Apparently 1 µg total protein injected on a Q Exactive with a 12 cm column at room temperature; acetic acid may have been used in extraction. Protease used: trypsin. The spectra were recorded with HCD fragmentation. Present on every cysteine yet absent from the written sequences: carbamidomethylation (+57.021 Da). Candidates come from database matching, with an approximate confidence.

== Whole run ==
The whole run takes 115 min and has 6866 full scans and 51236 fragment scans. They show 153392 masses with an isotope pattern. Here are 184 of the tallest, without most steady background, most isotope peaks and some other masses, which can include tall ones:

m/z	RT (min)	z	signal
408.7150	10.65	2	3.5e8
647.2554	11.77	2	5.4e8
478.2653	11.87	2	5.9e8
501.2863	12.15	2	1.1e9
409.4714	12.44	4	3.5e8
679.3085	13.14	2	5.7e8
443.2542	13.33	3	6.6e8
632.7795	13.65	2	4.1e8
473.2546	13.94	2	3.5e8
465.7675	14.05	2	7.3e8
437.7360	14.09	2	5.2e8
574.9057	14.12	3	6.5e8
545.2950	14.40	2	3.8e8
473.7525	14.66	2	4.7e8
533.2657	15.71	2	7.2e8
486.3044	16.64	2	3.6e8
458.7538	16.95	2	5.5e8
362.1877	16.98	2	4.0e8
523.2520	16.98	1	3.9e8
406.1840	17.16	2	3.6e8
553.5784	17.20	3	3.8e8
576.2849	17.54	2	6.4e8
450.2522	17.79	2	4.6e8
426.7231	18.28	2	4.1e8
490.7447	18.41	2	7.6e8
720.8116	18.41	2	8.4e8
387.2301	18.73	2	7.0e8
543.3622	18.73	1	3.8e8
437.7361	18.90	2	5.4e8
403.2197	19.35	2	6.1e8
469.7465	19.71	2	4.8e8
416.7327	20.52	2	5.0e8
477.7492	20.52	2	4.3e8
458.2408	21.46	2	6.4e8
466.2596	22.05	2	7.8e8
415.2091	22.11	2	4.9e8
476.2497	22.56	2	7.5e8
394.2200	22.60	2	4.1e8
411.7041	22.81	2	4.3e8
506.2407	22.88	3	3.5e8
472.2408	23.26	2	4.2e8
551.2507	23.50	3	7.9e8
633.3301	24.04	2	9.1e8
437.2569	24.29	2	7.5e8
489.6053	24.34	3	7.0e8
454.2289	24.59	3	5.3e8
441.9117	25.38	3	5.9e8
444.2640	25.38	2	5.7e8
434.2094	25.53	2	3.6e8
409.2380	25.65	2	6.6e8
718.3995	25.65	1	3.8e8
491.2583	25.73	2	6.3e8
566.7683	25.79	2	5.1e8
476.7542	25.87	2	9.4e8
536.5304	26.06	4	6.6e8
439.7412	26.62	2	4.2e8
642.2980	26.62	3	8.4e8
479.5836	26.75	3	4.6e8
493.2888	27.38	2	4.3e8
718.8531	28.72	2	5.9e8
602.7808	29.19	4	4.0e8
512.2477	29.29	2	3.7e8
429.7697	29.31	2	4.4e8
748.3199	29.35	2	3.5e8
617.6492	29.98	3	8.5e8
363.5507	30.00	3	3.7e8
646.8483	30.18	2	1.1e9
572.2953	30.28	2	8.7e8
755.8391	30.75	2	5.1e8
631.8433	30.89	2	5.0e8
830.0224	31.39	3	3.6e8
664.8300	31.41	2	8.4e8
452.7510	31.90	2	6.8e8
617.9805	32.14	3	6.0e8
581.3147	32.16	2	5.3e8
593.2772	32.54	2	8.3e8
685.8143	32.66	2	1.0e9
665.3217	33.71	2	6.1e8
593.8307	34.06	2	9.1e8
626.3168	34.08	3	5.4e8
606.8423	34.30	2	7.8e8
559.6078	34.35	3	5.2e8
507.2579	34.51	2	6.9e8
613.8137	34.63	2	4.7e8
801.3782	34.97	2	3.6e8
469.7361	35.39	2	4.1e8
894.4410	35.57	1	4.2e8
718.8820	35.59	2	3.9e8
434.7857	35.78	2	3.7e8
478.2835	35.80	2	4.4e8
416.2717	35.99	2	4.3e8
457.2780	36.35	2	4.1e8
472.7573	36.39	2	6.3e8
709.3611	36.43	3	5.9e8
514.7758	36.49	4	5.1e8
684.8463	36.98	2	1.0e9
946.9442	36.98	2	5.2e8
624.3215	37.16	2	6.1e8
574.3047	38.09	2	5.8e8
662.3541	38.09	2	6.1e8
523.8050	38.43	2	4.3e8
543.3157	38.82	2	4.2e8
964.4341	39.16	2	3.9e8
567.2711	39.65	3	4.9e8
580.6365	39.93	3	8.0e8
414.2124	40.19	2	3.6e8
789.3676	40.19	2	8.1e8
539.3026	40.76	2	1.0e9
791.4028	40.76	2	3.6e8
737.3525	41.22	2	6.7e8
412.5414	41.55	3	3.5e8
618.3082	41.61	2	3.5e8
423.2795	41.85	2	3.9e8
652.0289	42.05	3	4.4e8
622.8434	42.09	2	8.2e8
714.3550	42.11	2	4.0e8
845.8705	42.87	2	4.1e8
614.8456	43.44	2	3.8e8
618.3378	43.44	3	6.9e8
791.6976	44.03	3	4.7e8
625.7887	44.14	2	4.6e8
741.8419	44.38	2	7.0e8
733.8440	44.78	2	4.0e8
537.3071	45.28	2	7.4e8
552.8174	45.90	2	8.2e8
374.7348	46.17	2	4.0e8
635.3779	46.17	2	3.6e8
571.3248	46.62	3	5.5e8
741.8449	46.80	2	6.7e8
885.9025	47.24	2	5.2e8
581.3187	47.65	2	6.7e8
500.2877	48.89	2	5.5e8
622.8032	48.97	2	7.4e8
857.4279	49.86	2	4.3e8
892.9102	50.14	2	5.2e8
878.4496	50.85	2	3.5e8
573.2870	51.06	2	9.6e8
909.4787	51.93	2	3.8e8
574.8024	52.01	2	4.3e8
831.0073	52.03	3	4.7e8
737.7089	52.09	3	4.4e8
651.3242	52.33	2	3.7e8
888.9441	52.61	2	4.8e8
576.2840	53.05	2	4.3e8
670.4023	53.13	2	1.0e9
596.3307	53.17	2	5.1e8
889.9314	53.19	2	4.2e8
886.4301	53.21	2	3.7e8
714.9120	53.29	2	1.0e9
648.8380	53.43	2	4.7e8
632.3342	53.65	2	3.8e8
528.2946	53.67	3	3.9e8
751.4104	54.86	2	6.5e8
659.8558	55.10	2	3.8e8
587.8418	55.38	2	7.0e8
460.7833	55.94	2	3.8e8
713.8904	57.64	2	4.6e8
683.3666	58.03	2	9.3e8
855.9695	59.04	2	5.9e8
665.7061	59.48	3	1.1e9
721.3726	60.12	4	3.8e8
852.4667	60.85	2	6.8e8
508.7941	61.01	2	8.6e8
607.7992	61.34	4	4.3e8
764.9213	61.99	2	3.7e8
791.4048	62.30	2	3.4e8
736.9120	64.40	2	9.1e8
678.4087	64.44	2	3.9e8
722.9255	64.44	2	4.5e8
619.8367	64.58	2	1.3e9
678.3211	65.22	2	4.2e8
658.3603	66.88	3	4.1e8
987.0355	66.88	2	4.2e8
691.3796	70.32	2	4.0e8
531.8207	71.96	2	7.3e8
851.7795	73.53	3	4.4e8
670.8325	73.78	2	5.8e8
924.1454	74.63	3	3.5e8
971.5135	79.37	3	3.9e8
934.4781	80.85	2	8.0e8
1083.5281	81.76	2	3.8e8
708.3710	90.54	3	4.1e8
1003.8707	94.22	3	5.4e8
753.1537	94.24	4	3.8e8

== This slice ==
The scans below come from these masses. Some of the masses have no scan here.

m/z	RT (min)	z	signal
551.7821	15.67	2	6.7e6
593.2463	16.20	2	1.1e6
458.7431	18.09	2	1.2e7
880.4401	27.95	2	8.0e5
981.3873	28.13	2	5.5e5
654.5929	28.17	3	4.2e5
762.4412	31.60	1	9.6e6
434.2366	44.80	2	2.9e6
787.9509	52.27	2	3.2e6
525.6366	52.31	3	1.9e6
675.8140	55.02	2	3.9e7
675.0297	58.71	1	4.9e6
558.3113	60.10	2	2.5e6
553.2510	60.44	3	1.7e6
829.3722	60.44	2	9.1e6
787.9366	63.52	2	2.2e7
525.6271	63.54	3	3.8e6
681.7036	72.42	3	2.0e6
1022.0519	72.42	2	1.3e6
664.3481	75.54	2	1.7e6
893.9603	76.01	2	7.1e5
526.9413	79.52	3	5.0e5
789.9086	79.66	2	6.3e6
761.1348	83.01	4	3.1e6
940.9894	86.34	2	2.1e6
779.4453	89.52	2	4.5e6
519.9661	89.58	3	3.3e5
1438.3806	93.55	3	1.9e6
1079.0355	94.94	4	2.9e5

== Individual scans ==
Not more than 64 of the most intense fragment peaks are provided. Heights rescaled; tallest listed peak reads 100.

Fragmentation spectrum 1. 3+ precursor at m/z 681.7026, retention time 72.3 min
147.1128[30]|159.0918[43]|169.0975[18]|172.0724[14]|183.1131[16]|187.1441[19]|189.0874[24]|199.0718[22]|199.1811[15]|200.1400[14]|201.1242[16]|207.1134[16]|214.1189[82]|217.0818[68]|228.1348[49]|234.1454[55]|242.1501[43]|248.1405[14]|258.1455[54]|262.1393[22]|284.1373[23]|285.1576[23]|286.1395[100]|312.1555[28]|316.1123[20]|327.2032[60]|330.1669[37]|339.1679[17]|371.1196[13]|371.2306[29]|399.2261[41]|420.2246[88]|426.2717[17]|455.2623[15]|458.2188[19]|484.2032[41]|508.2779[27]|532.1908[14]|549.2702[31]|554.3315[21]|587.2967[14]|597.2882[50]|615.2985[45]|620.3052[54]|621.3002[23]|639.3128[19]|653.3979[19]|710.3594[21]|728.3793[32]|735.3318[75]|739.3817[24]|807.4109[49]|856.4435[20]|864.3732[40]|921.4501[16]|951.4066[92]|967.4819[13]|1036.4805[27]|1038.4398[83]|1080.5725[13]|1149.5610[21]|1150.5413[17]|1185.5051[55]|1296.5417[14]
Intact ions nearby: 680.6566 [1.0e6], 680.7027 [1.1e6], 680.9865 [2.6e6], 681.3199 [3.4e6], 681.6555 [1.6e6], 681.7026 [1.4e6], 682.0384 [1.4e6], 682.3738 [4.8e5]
Fragment ions:
147.1128 → y1
214.1189 → b2
262.1393 → y2
327.2032 → b3
426.2717 → b4
455.2623 → internal-NIVQ
508.2779 → y4
554.3315 → b5
639.3128 → y5
653.3979 → b6
710.3594 → y6
807.4109 → y7
921.4501 → y8
1036.4805 → y9
1149.5610 → y10
Candidate: VNIVQVQILDNPAMFVDK [almost certain]

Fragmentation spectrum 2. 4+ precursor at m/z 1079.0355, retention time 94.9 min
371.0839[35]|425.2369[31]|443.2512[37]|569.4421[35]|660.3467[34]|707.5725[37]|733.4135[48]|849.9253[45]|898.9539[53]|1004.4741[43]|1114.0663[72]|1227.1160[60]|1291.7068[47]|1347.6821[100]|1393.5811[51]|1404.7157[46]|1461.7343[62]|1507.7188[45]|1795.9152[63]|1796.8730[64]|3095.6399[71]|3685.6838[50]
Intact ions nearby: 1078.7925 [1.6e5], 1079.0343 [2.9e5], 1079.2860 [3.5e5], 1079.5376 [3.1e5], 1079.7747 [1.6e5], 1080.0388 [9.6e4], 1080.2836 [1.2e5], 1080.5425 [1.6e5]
Fragment ions:
425.2369 → b4-H2O
443.2512 → b4
733.4135 → y7
849.9253 → y16 2+
1227.1160 → y23 2+
1347.6821 → y13
1404.7157 → y26 2+
1795.9152 → y17
Candidate: DLLTADDGANYDQIIEINLDTLTPHVN[Deamidated]GPFTPDLASSIDK [less likely]; or DLLTADDGANYDQIIEIN[Deamidated]LDTLTPHVNGPFTPDLASSIDK [less likely]

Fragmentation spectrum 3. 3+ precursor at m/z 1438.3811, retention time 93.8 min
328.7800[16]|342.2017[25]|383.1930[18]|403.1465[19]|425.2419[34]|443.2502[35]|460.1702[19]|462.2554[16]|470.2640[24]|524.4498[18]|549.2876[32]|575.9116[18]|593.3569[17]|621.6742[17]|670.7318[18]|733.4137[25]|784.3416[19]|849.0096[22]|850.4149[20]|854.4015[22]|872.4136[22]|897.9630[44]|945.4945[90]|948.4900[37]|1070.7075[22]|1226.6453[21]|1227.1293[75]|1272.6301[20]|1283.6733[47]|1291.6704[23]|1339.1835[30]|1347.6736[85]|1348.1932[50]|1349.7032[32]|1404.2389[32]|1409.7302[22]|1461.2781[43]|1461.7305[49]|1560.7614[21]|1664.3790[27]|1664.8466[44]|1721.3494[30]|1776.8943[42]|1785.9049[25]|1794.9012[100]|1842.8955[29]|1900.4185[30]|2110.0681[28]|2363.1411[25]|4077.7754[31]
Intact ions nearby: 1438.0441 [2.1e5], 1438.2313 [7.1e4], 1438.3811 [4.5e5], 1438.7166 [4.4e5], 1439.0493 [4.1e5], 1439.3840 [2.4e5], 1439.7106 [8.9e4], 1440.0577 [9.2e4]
Fragment ions:
342.2017 → b3
403.1465 → internal-TADD
425.2419 → b4-H2O
443.2502 → b4
462.2554 → y4
470.2640 → internal-DQII
549.2876 → y5
733.4137 → y7
854.4015 → b9-H2O
872.4136 → b9
897.9630 → y17 2+
945.4945 → y9
948.4900 → y18 2+
1227.1293 → y23 2+
1272.6301 → y12-H2O
1283.6733 → y24 2+
1339.1835 → y25-H2O 2+
1347.6736 → y13
1348.1932 → y25 2+
1461.2781 → y27 2+
1461.7305 → y14
1560.7614 → y15
1721.3494 → y31 2+
1776.8943 → y17-H2O
1794.9012 → y17
1842.8955 → y34 2+
1900.4185 → y35 2+
2110.0681 → y20
Candidate: DLLTADDGANYDQIIEIN[Deamidated]LDTLTPHVNGPFTPDLASSIDK [more likely than not]

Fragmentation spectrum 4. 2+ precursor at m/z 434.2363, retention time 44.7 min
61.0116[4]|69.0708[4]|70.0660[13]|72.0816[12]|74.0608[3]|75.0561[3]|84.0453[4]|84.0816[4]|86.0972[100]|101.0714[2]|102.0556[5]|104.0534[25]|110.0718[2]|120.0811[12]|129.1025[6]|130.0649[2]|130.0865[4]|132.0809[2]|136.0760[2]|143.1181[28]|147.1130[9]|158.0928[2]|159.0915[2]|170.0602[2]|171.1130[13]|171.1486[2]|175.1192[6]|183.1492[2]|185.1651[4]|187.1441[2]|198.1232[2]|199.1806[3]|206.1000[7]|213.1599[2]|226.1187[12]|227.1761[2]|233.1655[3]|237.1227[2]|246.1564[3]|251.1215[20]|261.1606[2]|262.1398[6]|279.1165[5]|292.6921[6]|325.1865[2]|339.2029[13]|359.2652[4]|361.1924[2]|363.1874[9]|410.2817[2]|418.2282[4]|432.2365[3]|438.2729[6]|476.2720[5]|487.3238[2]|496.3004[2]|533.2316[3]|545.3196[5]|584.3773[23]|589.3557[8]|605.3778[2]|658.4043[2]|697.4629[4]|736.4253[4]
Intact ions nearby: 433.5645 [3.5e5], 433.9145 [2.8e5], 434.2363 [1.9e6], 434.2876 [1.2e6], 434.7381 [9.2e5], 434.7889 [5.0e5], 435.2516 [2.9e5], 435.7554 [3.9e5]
Fragment ions:
74.0608 → imm(T)
84.0816 → imm(K-NH3)
86.0972 → imm(L/I)
104.0534 → imm(M)
120.0811 → imm(F)
129.1025 → y1-H2O
130.0865 → y1-NH3
147.1130 → y1
199.1806 → internal-LL-CO
227.1761 → internal-LL
233.1655 → internal-FL-CO
251.1215 → a2
261.1606 → internal-FL
262.1398 → y2
279.1165 → b2
363.1874 → y3
476.2720 → y4
589.3557 → y5
736.4253 → y6
Candidate: MFLLTDK [highly likely]

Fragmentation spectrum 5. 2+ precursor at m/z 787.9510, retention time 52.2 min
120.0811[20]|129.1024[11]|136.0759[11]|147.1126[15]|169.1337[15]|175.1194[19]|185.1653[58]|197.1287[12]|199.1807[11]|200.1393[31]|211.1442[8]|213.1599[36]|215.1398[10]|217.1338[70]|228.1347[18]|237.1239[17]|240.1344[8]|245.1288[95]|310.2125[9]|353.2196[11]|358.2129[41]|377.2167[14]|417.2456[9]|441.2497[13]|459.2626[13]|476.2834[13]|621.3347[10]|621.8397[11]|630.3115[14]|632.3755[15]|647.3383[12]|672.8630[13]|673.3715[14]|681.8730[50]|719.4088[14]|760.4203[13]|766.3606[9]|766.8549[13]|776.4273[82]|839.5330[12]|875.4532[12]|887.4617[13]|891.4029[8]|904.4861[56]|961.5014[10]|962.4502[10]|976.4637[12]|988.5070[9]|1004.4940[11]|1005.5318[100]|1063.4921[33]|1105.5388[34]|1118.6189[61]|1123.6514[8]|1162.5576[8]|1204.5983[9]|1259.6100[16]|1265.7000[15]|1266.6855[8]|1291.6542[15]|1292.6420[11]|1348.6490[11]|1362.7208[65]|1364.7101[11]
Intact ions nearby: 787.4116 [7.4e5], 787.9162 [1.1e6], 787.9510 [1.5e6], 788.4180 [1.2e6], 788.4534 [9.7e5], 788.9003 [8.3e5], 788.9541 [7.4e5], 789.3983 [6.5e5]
Fragment ions:
120.0811 → imm(F)
169.1337 → internal-VP-CO
175.1194 → y1
185.1653 → a2
197.1287 → internal-VP
213.1599 → b2
215.1398 → internal-LT
217.1338 → internal-PF-CO
245.1288 → internal-PF
310.2125 → b3
358.2129 → internal-PFL
377.2167 → y3
459.2626 → internal-PFLT
476.2834 → y4
632.3755 → y6
672.8630 → y13-H2O 2+
681.8730 → y13 2+
719.4088 → y7
776.4273 → y8
887.4617 → y9-NH3
904.4861 → y9
988.5070 → y10-NH3
1005.5318 → y10
1118.6189 → y11
Candidate: IVPFLTQGSGVVTTR [almost certain]
Another precursor seems to contribute: FGLPVTAEDLGSDGAK, charge 2, m/z 788.90; its peaks: y1 147.1126, y7 647.3383, y9 891.4029, y10 962.4502, y11 1063.4921, y12 1162.5576, y13 1259.6100

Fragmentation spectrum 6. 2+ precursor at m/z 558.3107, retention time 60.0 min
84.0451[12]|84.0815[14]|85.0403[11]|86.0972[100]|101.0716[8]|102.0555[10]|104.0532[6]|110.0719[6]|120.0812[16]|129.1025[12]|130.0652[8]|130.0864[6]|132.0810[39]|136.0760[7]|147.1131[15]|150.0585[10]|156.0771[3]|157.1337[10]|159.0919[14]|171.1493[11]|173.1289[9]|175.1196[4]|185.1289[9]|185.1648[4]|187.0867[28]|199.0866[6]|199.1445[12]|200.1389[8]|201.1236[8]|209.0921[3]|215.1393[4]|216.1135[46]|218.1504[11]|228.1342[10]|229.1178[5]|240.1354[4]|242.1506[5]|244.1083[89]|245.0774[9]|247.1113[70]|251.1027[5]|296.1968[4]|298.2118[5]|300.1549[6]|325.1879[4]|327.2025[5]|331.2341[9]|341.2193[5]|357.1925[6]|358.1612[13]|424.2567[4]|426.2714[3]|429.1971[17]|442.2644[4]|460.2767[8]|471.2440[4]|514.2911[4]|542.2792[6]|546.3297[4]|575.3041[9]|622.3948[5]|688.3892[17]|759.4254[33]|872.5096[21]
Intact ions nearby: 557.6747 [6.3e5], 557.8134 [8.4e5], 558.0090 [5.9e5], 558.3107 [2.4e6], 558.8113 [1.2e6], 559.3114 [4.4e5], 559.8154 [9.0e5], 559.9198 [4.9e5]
Fragment ions:
84.0451 → imm(E-H2O)
84.0815 → imm(K-NH3)
86.0972 → imm(L/I)
102.0555 → imm(E)
129.1025 → y1-H2O
130.0864 → y1-NH3
147.1131 → y1
157.1337 → internal-IA-CO
159.0919 → imm(W)
185.1289 → internal-IA
200.1389 → y2-H2O
201.1236 → y2-NH3
216.1135 → a2
218.1504 → y2
229.1178 → internal-LD
244.1083 → b2
245.0774 → internal-DE
298.2118 → internal-IAL
300.1549 → internal-ALD
331.2341 → y3
357.1925 → b3
358.1612 → internal-LDE
429.1971 → internal-ALDE
442.2644 → y4-H2O
460.2767 → y4
471.2440 → internal-LDEL
575.3041 → y5
688.3892 → y6
759.4254 → y7
872.5096 → y8
Candidate: GWIALDELAK [almost certain]

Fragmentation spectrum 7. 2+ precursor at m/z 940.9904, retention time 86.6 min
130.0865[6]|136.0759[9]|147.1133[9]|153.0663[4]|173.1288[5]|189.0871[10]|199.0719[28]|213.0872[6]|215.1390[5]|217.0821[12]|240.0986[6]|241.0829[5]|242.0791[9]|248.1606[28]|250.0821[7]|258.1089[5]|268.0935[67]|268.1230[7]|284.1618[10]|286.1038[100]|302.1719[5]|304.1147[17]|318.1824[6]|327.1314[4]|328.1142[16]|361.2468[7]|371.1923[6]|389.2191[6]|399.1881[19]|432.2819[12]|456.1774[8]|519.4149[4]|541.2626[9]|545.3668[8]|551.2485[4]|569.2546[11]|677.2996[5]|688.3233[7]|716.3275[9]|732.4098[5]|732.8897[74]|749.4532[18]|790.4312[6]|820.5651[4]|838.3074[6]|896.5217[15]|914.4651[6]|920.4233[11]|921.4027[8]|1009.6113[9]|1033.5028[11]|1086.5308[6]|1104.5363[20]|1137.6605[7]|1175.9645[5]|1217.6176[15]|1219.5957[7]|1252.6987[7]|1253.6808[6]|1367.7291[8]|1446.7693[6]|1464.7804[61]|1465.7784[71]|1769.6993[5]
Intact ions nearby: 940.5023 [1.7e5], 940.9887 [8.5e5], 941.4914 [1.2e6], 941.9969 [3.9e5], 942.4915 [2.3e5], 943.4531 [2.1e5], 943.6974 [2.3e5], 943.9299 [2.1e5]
Fragment ions: no assignments
Candidate: none found

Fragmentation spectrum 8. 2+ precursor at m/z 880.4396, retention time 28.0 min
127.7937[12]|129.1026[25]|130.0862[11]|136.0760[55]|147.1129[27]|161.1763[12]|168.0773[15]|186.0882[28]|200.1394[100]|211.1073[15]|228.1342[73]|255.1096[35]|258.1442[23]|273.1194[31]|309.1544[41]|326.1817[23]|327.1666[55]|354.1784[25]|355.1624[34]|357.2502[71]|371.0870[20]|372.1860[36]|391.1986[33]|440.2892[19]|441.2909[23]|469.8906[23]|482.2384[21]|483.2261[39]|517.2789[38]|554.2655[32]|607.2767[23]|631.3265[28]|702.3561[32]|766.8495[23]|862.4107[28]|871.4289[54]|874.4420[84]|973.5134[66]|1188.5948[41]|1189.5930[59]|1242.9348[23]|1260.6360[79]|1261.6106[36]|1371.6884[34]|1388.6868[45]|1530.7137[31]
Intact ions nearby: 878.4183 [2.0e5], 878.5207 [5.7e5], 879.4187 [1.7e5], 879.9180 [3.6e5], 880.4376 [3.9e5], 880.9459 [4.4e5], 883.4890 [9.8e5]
Fragment ions: no assignments
Candidate: no confident match

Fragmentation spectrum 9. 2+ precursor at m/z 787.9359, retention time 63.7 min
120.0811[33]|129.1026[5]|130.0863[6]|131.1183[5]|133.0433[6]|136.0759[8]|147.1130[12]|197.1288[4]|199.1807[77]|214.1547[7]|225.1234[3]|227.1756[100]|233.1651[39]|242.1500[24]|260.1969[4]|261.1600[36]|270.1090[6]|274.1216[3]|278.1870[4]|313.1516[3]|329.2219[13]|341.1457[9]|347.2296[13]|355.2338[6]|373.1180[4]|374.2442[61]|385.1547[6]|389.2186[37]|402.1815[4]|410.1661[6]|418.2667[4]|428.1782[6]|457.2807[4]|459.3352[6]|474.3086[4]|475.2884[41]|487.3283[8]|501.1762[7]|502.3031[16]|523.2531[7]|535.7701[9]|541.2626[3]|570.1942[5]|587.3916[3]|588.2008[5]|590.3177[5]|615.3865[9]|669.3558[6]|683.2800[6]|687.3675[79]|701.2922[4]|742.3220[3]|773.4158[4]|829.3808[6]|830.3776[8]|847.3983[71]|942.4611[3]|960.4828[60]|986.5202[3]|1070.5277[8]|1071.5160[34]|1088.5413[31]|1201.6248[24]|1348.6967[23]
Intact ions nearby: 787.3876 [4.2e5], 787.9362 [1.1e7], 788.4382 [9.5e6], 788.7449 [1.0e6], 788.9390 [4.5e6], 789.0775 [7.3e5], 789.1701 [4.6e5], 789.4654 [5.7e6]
Fragment ions:
120.0811 → imm(F)
129.1026 → y1-H2O
130.0863 → y1-NH3
133.0433 → imm(C(cam))
147.1130 → y1
199.1807 → a2
214.1547 → internal-LQ-CO
227.1756 → b2
233.1651 → internal-IF-CO
242.1500 → internal-LQ
260.1969 → y2
261.1600 → internal-IF
270.1090 → internal-PDG
274.1216 → internal-IC
329.2219 → y3-H2O
341.1457 → internal-PDGA
347.2296 → y3
355.2338 → internal-LQI
373.1180 → internal-CPD
374.2442 → b3
389.2186 → internal-FLQ
402.1815 → internal-QIC
418.2667 → y4
428.1782 → internal-PDGAS
457.2807 → y5-H2O
459.3352 → a4
475.2884 → y5
487.3283 → b4
502.3031 → internal-IFLQ
535.7701 → y10-H2O 2+
541.2626 → internal-PDGASI
587.3916 → a5
590.3177 → y6
615.3865 → b5
669.3558 → y7-H2O
687.3675 → y7
829.3808 → y8-H2O
830.3776 → y8-NH3
847.3983 → y8
960.4828 → y9
1070.5277 → y10-H2O
1071.5160 → y10-NH3
1088.5413 → y10
1201.6248 → y11
1348.6967 → y12
Candidate: IIFLQICPDGASIK [almost certain]

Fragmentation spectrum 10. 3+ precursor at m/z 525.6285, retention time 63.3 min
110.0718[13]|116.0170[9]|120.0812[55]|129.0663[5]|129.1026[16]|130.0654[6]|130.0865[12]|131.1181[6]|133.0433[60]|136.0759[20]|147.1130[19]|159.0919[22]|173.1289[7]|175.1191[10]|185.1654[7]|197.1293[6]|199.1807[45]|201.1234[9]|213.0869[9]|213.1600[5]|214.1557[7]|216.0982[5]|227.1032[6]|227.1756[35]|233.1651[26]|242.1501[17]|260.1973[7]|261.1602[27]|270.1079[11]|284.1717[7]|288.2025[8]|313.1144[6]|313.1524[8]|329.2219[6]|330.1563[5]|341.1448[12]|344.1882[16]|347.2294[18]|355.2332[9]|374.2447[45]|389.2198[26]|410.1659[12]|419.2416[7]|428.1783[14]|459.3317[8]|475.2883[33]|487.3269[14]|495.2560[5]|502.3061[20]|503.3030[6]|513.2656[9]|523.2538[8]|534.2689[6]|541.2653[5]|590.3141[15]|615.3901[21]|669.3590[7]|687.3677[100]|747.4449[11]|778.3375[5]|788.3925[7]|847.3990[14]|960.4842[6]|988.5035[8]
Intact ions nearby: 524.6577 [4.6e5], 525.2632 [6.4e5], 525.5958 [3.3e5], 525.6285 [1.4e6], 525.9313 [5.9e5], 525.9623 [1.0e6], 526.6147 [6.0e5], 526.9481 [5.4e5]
The same neutral mass as scan 9, at another charge and at about the same time. The peaks in common include scan 9's y1, y2, y3, y5, y6, y7, y8 and y9.
Fragment ions:
120.0812 → imm(F)
129.0663 → internal-GA
129.1026 → y1-H2O
130.0865 → y1-NH3
133.0433 → imm(C(cam))
147.1130 → y1
199.1807 → a2
201.1234 → y4-NH3 2+
213.0869 → internal-PD
214.1557 → internal-LQ-CO
216.0982 → internal-GAS
227.1756 → b2
233.1651 → internal-IF-CO
242.1501 → internal-LQ
260.1973 → y2
261.1602 → internal-IF
270.1079 → internal-PDG
329.2219 → y3-H2O
341.1448 → internal-PDGA
344.1882 → y7 2+
347.2294 → y3
355.2332 → internal-LQI
374.2447 → b3
389.2198 → internal-FLQ
428.1783 → internal-PDGAS
459.3317 → a4
475.2883 → y5
487.3269 → b4
502.3061 → internal-IFLQ
541.2653 → internal-PDGASI
590.3141 → y6
615.3901 → b5
669.3590 → y7-H2O
687.3677 → y7
847.3990 → y8
960.4842 → y9
Candidate: IIFLQICPDGASIK [almost certain]

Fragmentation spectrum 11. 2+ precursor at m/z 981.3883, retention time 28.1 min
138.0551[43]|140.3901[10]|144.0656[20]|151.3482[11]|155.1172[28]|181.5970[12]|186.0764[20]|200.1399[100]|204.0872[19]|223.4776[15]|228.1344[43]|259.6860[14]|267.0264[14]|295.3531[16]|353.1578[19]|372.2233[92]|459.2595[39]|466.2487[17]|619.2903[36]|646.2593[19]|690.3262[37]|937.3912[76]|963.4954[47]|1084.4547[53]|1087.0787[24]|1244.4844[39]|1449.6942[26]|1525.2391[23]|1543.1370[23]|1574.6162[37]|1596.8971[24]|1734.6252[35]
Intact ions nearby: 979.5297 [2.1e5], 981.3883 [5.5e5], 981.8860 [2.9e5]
Fragment ions:
200.1399 → a2
228.1344 → b2
372.2233 → y4
459.2595 → y5
619.2903 → y6
690.3262 → y7
937.3912 → y9
1084.4547 → y10
1244.4844 → y11
1574.6162 → y14
1734.6252 → y15
Candidate: NICSDQCFSCACSPGAK [almost certain]

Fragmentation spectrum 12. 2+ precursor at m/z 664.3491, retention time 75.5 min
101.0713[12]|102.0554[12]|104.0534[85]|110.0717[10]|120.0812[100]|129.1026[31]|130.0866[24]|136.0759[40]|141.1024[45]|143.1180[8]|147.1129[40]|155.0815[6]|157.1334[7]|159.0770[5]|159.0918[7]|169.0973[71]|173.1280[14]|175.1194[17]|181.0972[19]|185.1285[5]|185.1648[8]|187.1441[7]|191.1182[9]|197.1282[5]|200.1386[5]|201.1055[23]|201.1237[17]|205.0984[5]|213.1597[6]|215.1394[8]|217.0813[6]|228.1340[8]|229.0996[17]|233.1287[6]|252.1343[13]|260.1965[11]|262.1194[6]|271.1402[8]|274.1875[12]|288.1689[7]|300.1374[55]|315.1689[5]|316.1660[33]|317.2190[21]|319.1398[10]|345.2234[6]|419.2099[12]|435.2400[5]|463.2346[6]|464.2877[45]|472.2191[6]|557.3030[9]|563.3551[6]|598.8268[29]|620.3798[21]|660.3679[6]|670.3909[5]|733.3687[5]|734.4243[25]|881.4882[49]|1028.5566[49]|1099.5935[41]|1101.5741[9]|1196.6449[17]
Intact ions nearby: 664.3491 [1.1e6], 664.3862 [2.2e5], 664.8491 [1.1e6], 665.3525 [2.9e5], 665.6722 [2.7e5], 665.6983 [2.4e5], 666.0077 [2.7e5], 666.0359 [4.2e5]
Fragment ions:
104.0534 → imm(M)
120.0812 → imm(F)
129.1026 → y1-H2O
130.0866 → y1-NH3
141.1024 → internal-PA-CO
147.1129 → y1
169.0973 → internal-PA
201.1055 → a2
205.0984 → internal-FG
229.0996 → b2
260.1965 → y2
262.1194 → internal-FN
271.1402 → internal-NGV
300.1374 → b3
316.1660 → internal-PAF
317.2190 → y3
319.1398 → internal-FNG
463.2346 → internal-PAFF
464.2877 → y4
563.3551 → y5
598.8268 → y11 2+
620.3798 → y6
734.4243 → y7
881.4882 → y8
1028.5566 → y9
1099.5935 → y10
1196.6449 → y11
Candidate: MPAFFNGVFGLK [almost certain]

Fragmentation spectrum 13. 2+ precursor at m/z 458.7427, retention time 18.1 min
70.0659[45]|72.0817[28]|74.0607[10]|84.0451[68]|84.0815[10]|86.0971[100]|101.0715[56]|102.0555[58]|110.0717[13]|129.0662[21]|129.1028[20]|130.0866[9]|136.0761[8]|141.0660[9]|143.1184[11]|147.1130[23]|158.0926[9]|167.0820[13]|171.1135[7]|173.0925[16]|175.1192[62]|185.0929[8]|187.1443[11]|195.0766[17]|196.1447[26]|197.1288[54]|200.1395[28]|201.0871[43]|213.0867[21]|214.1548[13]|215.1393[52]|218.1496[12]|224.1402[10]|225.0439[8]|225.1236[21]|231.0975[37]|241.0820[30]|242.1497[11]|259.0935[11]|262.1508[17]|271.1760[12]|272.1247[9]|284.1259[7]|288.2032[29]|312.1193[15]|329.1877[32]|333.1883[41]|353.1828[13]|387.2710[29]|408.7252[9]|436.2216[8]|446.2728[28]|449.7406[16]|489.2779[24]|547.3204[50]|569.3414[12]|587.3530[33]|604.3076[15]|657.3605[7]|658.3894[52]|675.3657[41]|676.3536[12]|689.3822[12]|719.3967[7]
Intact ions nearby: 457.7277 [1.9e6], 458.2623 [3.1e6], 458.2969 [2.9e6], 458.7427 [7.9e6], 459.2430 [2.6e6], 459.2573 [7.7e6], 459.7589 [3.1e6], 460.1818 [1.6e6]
Fragment ions:
72.0817 → imm(V)
84.0451 → imm(E-H2O)
86.0971 → imm(L/I)
102.0555 → a1
158.0926 → y1-NH3
175.1192 → y1
231.0975 → a2
241.0820 → b2-H2O
259.0935 → b2
271.1760 → y2-NH3
272.1247 → internal-AEA
288.2032 → y2
312.1193 → b3-H2O
387.2710 → y3
449.7406 → precursor-H2O 2+
569.3414 → y5-H2O
587.3530 → y5
658.3894 → y6
Candidate: EEAEAVLR [almost certain]

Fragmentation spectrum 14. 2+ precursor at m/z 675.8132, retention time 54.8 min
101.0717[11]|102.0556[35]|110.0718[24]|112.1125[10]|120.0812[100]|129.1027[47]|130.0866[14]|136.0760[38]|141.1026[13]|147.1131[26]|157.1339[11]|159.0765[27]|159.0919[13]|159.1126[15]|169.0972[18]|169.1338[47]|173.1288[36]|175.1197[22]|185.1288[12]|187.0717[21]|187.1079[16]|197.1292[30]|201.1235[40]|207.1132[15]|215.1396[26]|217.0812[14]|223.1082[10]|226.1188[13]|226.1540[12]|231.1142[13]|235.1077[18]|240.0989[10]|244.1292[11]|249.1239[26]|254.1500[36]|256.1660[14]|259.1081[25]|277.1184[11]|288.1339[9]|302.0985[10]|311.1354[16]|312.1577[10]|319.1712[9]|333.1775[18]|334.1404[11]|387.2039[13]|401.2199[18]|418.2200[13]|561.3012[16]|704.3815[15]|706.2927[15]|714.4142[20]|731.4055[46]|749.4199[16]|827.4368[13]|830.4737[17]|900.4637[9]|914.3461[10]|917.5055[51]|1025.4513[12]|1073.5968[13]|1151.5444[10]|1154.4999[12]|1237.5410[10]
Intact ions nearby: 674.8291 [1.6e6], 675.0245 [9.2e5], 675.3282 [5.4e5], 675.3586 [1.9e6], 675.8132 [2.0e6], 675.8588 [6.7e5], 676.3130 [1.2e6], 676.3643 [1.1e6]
Fragment ions: no assignments
Candidate: no reliable match

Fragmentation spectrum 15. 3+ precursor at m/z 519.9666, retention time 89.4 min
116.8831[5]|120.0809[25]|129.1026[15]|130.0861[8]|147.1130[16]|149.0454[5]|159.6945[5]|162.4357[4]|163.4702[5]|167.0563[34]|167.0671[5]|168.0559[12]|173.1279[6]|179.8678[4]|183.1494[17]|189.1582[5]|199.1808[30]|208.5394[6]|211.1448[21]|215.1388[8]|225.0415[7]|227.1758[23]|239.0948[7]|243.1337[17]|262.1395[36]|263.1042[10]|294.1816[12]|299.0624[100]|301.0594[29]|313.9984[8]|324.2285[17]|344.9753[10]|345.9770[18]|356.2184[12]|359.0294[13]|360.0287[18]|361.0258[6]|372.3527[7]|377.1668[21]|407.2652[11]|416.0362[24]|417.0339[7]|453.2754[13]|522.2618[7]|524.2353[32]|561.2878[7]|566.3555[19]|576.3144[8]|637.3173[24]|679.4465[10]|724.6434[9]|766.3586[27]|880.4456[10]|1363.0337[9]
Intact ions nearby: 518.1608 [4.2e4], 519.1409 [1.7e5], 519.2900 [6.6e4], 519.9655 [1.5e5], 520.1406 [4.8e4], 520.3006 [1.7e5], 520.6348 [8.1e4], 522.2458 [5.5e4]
Fragment ions:
120.0809 → imm(F)
129.1026 → y1-H2O
130.0861 → y1-NH3
147.1130 → y1
199.1808 → a2
227.1758 → b2
262.1395 → y2
324.2285 → internal-PIL
356.2184 → b3
377.1668 → y3
453.2754 → b4
524.2353 → y4
566.3555 → b5
637.3173 → y5
679.4465 → b6
766.3586 → y6
Candidate: LIEPILIELFDDK [almost certain]

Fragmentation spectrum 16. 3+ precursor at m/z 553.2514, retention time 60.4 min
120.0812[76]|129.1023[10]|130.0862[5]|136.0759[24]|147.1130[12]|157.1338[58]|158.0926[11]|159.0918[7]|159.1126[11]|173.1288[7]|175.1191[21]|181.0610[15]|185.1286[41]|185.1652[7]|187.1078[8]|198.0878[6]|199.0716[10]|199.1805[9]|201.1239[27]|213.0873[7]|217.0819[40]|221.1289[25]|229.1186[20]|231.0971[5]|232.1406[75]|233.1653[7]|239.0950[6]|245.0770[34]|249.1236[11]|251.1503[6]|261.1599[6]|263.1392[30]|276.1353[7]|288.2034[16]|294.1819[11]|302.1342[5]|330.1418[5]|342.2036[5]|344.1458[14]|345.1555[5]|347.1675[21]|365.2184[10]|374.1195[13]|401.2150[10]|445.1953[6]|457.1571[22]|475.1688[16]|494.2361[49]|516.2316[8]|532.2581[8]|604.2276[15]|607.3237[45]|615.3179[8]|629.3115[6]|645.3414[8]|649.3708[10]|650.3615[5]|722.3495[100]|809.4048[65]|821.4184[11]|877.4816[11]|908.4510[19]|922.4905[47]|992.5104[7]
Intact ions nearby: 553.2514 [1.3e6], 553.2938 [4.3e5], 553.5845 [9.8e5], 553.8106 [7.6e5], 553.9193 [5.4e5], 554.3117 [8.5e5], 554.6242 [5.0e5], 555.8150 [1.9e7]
Fragment ions:
120.0812 → imm(F)
158.0926 → y1-NH3
159.1126 → internal-SV-CO
175.1191 → y1
187.1078 → internal-SV
201.1239 → internal-DL-CO
213.0873 → internal-ET-H2O
217.0819 → a2
221.1289 → internal-TF-CO
229.1186 → internal-DL
231.0971 → internal-ET
232.1406 → y2
233.1653 → internal-LF-CO
245.0770 → b2
249.1236 → internal-TF
261.1599 → internal-LF
276.1353 → internal-FQ
302.1342 → internal-SVD
330.1418 → y3-NH3
347.1675 → y3
374.1195 → b3
457.1571 → b4-H2O
475.1688 → b4
494.2361 → y4
604.2276 → b5-H2O
607.3237 → y5
722.3495 → y6
821.4184 → y7
908.4510 → y8
Candidate: DEETFQSVDLFDGR [almost certain]

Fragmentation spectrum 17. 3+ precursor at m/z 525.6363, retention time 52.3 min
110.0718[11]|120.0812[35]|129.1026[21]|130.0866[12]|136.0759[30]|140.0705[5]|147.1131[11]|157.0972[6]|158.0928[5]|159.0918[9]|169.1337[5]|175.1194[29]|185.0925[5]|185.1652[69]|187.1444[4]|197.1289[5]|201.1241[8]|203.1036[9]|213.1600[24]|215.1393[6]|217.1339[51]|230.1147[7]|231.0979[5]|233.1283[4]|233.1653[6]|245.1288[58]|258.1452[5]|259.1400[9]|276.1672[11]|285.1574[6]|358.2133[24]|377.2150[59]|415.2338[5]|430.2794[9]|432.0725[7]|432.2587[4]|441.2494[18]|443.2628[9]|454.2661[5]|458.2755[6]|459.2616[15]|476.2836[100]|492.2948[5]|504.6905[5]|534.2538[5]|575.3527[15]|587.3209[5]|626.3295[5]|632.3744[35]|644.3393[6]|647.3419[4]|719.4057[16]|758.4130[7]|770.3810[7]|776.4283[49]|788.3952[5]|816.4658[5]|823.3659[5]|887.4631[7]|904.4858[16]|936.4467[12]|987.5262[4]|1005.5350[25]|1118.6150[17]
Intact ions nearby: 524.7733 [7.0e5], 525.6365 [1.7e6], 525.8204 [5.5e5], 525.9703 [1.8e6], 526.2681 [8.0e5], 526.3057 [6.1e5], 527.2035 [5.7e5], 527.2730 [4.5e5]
The same neutral mass as scan 5, in a different charge state and at about the same time. Shared peaks include scan 5's y3, y4, y6, y7, y8, y9, y10 and y11.
Fragment ions:
120.0812 → imm(F)
129.1026 → internal-GV-CO
157.0972 → internal-GV
158.0928 → y1-NH3
169.1337 → internal-VP-CO
175.1194 → y1
185.0925 → internal-TT-H2O
185.1652 → a2
187.1444 → internal-LT-CO
197.1289 → internal-VP
201.1241 → internal-VT
203.1036 → internal-TT
213.1600 → b2
215.1393 → internal-LT
217.1339 → internal-PF-CO
230.1147 → internal-TQ
245.1288 → internal-PF
259.1400 → y2-NH3
276.1672 → y2
358.2133 → internal-PFL
377.2150 → y3
458.2755 → y4-H2O
459.2616 → y4-NH3
476.2836 → y4
575.3527 → y5
587.3209 → internal-PFLTQ
632.3744 → y6
644.3393 → internal-PFLTQG
719.4057 → y7
758.4130 → y8-H2O
776.4283 → y8
887.4631 → y9-NH3
904.4858 → y9
987.5262 → y10-H2O
1005.5350 → y10
1118.6150 → y11
Candidate: IVPFLTQGSGVVTTR [almost certain]

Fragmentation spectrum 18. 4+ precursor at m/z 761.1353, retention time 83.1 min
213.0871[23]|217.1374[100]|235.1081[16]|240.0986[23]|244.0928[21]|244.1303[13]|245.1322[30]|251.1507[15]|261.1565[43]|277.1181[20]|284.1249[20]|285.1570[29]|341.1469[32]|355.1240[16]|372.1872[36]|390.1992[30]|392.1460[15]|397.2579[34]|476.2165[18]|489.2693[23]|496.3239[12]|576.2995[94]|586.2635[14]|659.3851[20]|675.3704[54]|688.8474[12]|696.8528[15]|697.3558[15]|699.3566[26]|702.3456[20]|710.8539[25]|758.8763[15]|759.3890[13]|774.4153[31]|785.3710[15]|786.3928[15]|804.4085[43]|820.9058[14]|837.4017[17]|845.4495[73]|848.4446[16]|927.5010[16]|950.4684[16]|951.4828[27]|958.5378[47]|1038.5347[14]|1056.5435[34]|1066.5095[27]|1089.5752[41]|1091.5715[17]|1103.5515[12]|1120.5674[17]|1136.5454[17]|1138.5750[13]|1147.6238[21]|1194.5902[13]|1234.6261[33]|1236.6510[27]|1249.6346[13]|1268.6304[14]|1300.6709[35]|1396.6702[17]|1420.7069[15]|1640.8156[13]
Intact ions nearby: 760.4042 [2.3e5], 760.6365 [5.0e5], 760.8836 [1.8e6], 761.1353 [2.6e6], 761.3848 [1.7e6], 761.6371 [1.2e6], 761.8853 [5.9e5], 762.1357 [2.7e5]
Fragment ions:
217.1374 → a2
244.0928 → internal-DAG
245.1322 → b2
284.1249 → internal-PDA
341.1469 → internal-PDAG
397.2579 → y3
496.3239 → y4
659.3851 → y5
699.3566 → b12 2+
774.4153 → y6
820.9058 → b15 2+
845.4495 → y7
958.5378 → y8
1089.5752 → y9
1236.6510 → y10
1300.6709 → b11
1640.8156 → b15
Candidate: MLEEGNFRPIIPDAGYFMLADYVHLK picked at isotope +2 [highly likely]
Another precursor seems to contribute: GNILNQHTLENWLLAEQDFEVSVENK, charge 4, m/z 760.88; its peaks: y2 261.1565, b3 285.1570, y3 390.1992, y4 489.2693, y5 576.2995, y6 675.3704, y7 804.4085, y8 951.4828, y9 1066.5095, b10 1120.5674

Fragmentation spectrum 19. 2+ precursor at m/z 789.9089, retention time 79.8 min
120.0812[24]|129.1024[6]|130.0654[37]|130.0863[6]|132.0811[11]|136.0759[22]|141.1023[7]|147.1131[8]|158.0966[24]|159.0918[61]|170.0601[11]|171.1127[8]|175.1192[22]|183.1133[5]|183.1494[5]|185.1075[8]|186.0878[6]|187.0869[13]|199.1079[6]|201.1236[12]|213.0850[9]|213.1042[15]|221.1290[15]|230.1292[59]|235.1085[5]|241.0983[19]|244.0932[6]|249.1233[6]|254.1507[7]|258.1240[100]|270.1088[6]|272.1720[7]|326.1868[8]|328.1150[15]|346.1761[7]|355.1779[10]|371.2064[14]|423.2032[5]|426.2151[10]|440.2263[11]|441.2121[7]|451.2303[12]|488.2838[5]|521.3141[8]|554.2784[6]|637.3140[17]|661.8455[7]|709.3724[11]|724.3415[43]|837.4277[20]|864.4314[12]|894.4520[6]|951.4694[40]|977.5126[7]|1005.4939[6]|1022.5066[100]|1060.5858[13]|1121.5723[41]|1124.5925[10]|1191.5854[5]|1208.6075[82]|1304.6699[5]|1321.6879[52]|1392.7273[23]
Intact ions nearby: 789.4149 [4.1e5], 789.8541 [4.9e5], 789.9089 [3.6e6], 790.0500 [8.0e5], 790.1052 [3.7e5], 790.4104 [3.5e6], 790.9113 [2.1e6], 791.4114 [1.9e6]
Fragment ions:
120.0812 → imm(F)
159.0918 → imm(W)
171.1127 → internal-VA
175.1192 → y1
183.1133 → internal-LS-H2O
186.0878 → internal-AN
201.1236 → internal-LS
230.1292 → a2
258.1240 → b2
371.2064 → b3
440.2263 → b4-H2O
451.2303 → y3
637.3140 → y4
724.3415 → y5
837.4277 → y6
951.4694 → y7
1022.5066 → y8
1121.5723 → y9
1191.5854 → y10-NH3
1208.6075 → y10
1304.6699 → y11-NH3
1321.6879 → y11
1392.7273 → y12
Candidate: WALSVANLSWFER [almost certain]

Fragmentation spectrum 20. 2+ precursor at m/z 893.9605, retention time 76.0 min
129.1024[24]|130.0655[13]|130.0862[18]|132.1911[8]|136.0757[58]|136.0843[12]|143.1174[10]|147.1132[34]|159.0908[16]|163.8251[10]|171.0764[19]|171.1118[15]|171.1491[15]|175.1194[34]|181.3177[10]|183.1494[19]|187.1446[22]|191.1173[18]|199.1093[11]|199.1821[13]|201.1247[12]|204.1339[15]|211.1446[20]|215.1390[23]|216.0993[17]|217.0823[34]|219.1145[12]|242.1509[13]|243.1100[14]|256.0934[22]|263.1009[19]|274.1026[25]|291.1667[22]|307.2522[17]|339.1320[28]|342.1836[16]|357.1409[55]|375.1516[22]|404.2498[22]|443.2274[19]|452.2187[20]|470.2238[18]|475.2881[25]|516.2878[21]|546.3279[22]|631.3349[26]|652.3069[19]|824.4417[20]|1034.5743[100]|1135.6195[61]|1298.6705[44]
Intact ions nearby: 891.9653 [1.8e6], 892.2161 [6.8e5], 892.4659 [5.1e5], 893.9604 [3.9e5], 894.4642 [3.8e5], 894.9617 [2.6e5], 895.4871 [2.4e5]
Fragment ions:
129.1024 → y1-H2O
130.0862 → y1-NH3
136.0757 → imm(Y)
147.1132 → y1
171.1118 → internal-TP-CO
183.1494 → internal-PL-CO
187.1446 → internal-TL-CO
191.1173 → internal-FA-CO
199.1093 → internal-TP
201.1247 → internal-LS
204.1339 → y2
211.1446 → internal-PL
215.1390 → internal-TL
217.0823 → b2
219.1145 → internal-FA
256.0934 → b3-H2O
274.1026 → b3
291.1667 → y3
342.1836 → internal-PLM
357.1409 → b4-H2O
375.1516 → b4
404.2498 → y4
470.2238 → b5-H2O
475.2881 → y5
546.3279 → y6
824.4417 → y8
1034.5743 → y10
1135.6195 → y11
1298.6705 → y12
Candidate: TDGTLYTPLMFAALSGK picked at isotope +1 [almost certain]

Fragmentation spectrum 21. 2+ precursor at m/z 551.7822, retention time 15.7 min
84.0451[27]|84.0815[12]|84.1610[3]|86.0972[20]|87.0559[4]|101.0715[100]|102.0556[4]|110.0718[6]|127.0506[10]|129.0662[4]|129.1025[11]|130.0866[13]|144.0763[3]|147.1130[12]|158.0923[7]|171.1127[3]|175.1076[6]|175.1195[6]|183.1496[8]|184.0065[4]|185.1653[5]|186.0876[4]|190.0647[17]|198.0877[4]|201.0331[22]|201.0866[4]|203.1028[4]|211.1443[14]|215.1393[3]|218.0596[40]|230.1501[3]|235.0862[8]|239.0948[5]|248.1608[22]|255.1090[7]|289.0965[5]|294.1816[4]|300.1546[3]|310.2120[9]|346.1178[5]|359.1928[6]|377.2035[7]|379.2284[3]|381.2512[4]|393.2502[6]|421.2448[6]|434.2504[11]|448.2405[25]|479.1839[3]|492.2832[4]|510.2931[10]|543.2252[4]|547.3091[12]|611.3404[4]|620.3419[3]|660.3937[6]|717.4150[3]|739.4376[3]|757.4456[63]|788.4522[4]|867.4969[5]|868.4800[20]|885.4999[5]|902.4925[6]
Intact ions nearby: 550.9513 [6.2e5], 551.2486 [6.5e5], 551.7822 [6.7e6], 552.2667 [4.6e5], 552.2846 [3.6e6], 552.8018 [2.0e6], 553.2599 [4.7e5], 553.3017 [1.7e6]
Fragment ions:
84.0451 → imm(E-H2O)
84.0815 → imm(K-NH3)
86.0972 → imm(L/I)
101.0715 → imm(Q)
102.0556 → imm(E)
129.1025 → y1-H2O
130.0866 → y1-NH3
147.1130 → y1
171.1127 → internal-VA
183.1496 → internal-PL-CO
190.0647 → a2
201.0866 → internal-AE
211.1443 → internal-PL
218.0596 → b2
230.1501 → y2-H2O
248.1608 → y2
289.0965 → internal-CQ
300.1546 → internal-VAE
310.2120 → internal-PLV
346.1178 → b3
359.1928 → y3-H2O
377.2035 → y3
379.2284 → y7 2+
381.2512 → internal-PLVA
434.2504 → y8-H2O 2+
448.2405 → y4
510.2931 → internal-PLVAE
547.3091 → y5
611.3404 → internal-PLVAET
660.3937 → y6
739.4376 → y7-H2O
757.4456 → y7
867.4969 → y8-H2O
868.4800 → y8-NH3
885.4999 → y8
Candidate: GCQPLVAETK [almost certain]

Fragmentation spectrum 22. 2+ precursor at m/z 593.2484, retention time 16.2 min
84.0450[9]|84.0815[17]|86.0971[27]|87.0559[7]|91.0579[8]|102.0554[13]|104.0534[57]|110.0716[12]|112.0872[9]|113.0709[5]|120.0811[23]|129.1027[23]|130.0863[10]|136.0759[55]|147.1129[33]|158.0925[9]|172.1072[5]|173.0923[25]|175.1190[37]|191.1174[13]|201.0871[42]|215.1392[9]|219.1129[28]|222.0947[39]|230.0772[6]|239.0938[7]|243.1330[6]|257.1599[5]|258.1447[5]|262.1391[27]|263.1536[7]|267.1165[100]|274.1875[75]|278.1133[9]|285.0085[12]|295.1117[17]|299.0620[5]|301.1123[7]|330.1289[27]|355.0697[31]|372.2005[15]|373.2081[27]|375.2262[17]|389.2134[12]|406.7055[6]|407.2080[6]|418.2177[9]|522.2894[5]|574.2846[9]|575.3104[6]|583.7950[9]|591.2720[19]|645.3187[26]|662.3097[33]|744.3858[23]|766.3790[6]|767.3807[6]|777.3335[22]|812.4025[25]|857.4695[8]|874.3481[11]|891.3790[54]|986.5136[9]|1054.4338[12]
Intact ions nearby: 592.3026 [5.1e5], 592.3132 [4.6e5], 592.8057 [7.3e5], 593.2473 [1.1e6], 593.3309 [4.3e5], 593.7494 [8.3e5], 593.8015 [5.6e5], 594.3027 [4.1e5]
Fragment ions:
87.0559 → imm(N)
104.0534 → imm(M)
112.0872 → imm(R-NH3)
136.0759 → imm(Y)
158.0925 → y1-NH3
175.1190 → y1
230.0772 → internal-ND
257.1599 → y2-NH3
267.1165 → a2
274.1875 → y2
278.1133 → internal-YN
295.1117 → b2
301.1123 → internal-NDA
330.1289 → internal-DDV
389.2134 → y3
591.2720 → y5
662.3097 → y6
777.3335 → y7
874.3481 → y8-NH3
891.3790 → y8
1054.4338 → y9
Candidate: MYNDASDDVR [almost certain]

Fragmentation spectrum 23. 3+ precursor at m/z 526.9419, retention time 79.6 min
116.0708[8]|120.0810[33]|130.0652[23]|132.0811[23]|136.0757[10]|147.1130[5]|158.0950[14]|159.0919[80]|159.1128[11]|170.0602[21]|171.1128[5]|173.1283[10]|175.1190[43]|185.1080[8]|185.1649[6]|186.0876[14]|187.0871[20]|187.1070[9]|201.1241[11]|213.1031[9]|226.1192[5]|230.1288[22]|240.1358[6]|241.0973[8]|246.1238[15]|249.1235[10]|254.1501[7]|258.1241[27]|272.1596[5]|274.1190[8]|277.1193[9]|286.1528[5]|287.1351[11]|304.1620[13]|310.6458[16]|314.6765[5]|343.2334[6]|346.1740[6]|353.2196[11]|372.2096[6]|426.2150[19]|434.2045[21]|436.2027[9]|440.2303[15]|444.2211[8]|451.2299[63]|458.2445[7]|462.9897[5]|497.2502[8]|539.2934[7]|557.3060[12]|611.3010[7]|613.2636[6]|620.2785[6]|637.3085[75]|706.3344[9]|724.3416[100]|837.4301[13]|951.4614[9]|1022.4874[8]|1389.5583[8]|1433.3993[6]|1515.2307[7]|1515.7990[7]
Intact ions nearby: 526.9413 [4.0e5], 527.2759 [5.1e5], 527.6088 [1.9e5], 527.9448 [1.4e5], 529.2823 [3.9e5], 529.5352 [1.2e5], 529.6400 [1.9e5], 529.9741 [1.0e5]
Same neutral mass as scan 19, in a different charge state and at about the same time. Shared peaks include scan 19's b2, y1, y3, y4, y5, y6 and y7.
Fragment ions:
120.0810 → imm(F)
158.0950 → y1-NH3
159.0919 → imm(W)
159.1128 → internal-SV-CO
171.1128 → internal-VA
173.1283 → internal-LS-CO
175.1190 → y1
186.0876 → internal-AN
187.1070 → internal-SV
201.1241 → internal-LS
226.1192 → y3 2+
230.1288 → a2
246.1238 → internal-SW-CO
249.1235 → internal-FE-CO
254.1501 → internal-ALS-H2O
258.1241 → b2
272.1596 → internal-ALS
274.1190 → internal-SW
277.1193 → internal-FE
286.1528 → y2-H2O
287.1351 → y2-NH3
304.1620 → y2
310.6458 → y4-NH3 2+
434.2045 → y3-NH3
440.2303 → b4-H2O
451.2299 → y3
458.2445 → b4
539.2934 → b5-H2O
557.3060 → b5
620.2785 → y4-NH3
637.3085 → y4
706.3344 → y5-H2O
724.3416 → y5
837.4301 → y6
951.4614 → y7
Candidate: WALSVANLSWFER [almost certain]

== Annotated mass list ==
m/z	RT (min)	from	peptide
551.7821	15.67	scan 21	GCQPLVAETK
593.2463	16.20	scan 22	MYNDASDDVR
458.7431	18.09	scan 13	EEAEAVLR
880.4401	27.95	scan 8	unassigned
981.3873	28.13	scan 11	NICSDQCFSCACSPGAK
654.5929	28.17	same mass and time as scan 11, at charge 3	NICSDQCFSCACSPGAK
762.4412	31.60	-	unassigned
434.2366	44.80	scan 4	MFLLTDK
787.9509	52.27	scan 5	IVPFLTQGSGVVTTR
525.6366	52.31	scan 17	IVPFLTQGSGVVTTR
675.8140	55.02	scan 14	unassigned
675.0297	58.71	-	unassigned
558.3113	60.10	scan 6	GWIALDELAK
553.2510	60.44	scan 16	DEETFQSVDLFDGR
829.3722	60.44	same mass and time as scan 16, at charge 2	DEETFQSVDLFDGR
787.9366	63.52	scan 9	IIFLQICPDGASIK
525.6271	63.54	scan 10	IIFLQICPDGASIK
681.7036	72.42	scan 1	VNIVQVQILDNPAMFVDK
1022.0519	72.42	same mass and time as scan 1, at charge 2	VNIVQVQILDNPAMFVDK
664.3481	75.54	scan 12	MPAFFNGVFGLK
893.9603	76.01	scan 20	TDGTLYTPLMFAALSGK picked at isotope +1
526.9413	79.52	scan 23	WALSVANLSWFER
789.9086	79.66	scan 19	WALSVANLSWFER
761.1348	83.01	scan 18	MLEEGNFRPIIPDAGYFMLADYVHLK picked at isotope +2
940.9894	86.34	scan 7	unassigned
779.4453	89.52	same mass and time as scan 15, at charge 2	LIEPILIELFDDK
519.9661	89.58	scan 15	LIEPILIELFDDK
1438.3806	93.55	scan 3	DLLTADDGANYDQIIEIN[Deamidated]LDTLTPHVNGPFTPDLASSIDK (uncertain)
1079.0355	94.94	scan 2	DLLTADDGANYDQIIEINLDTLTPHVN[Deamidated]GPFTPDLASSIDK (only a guess)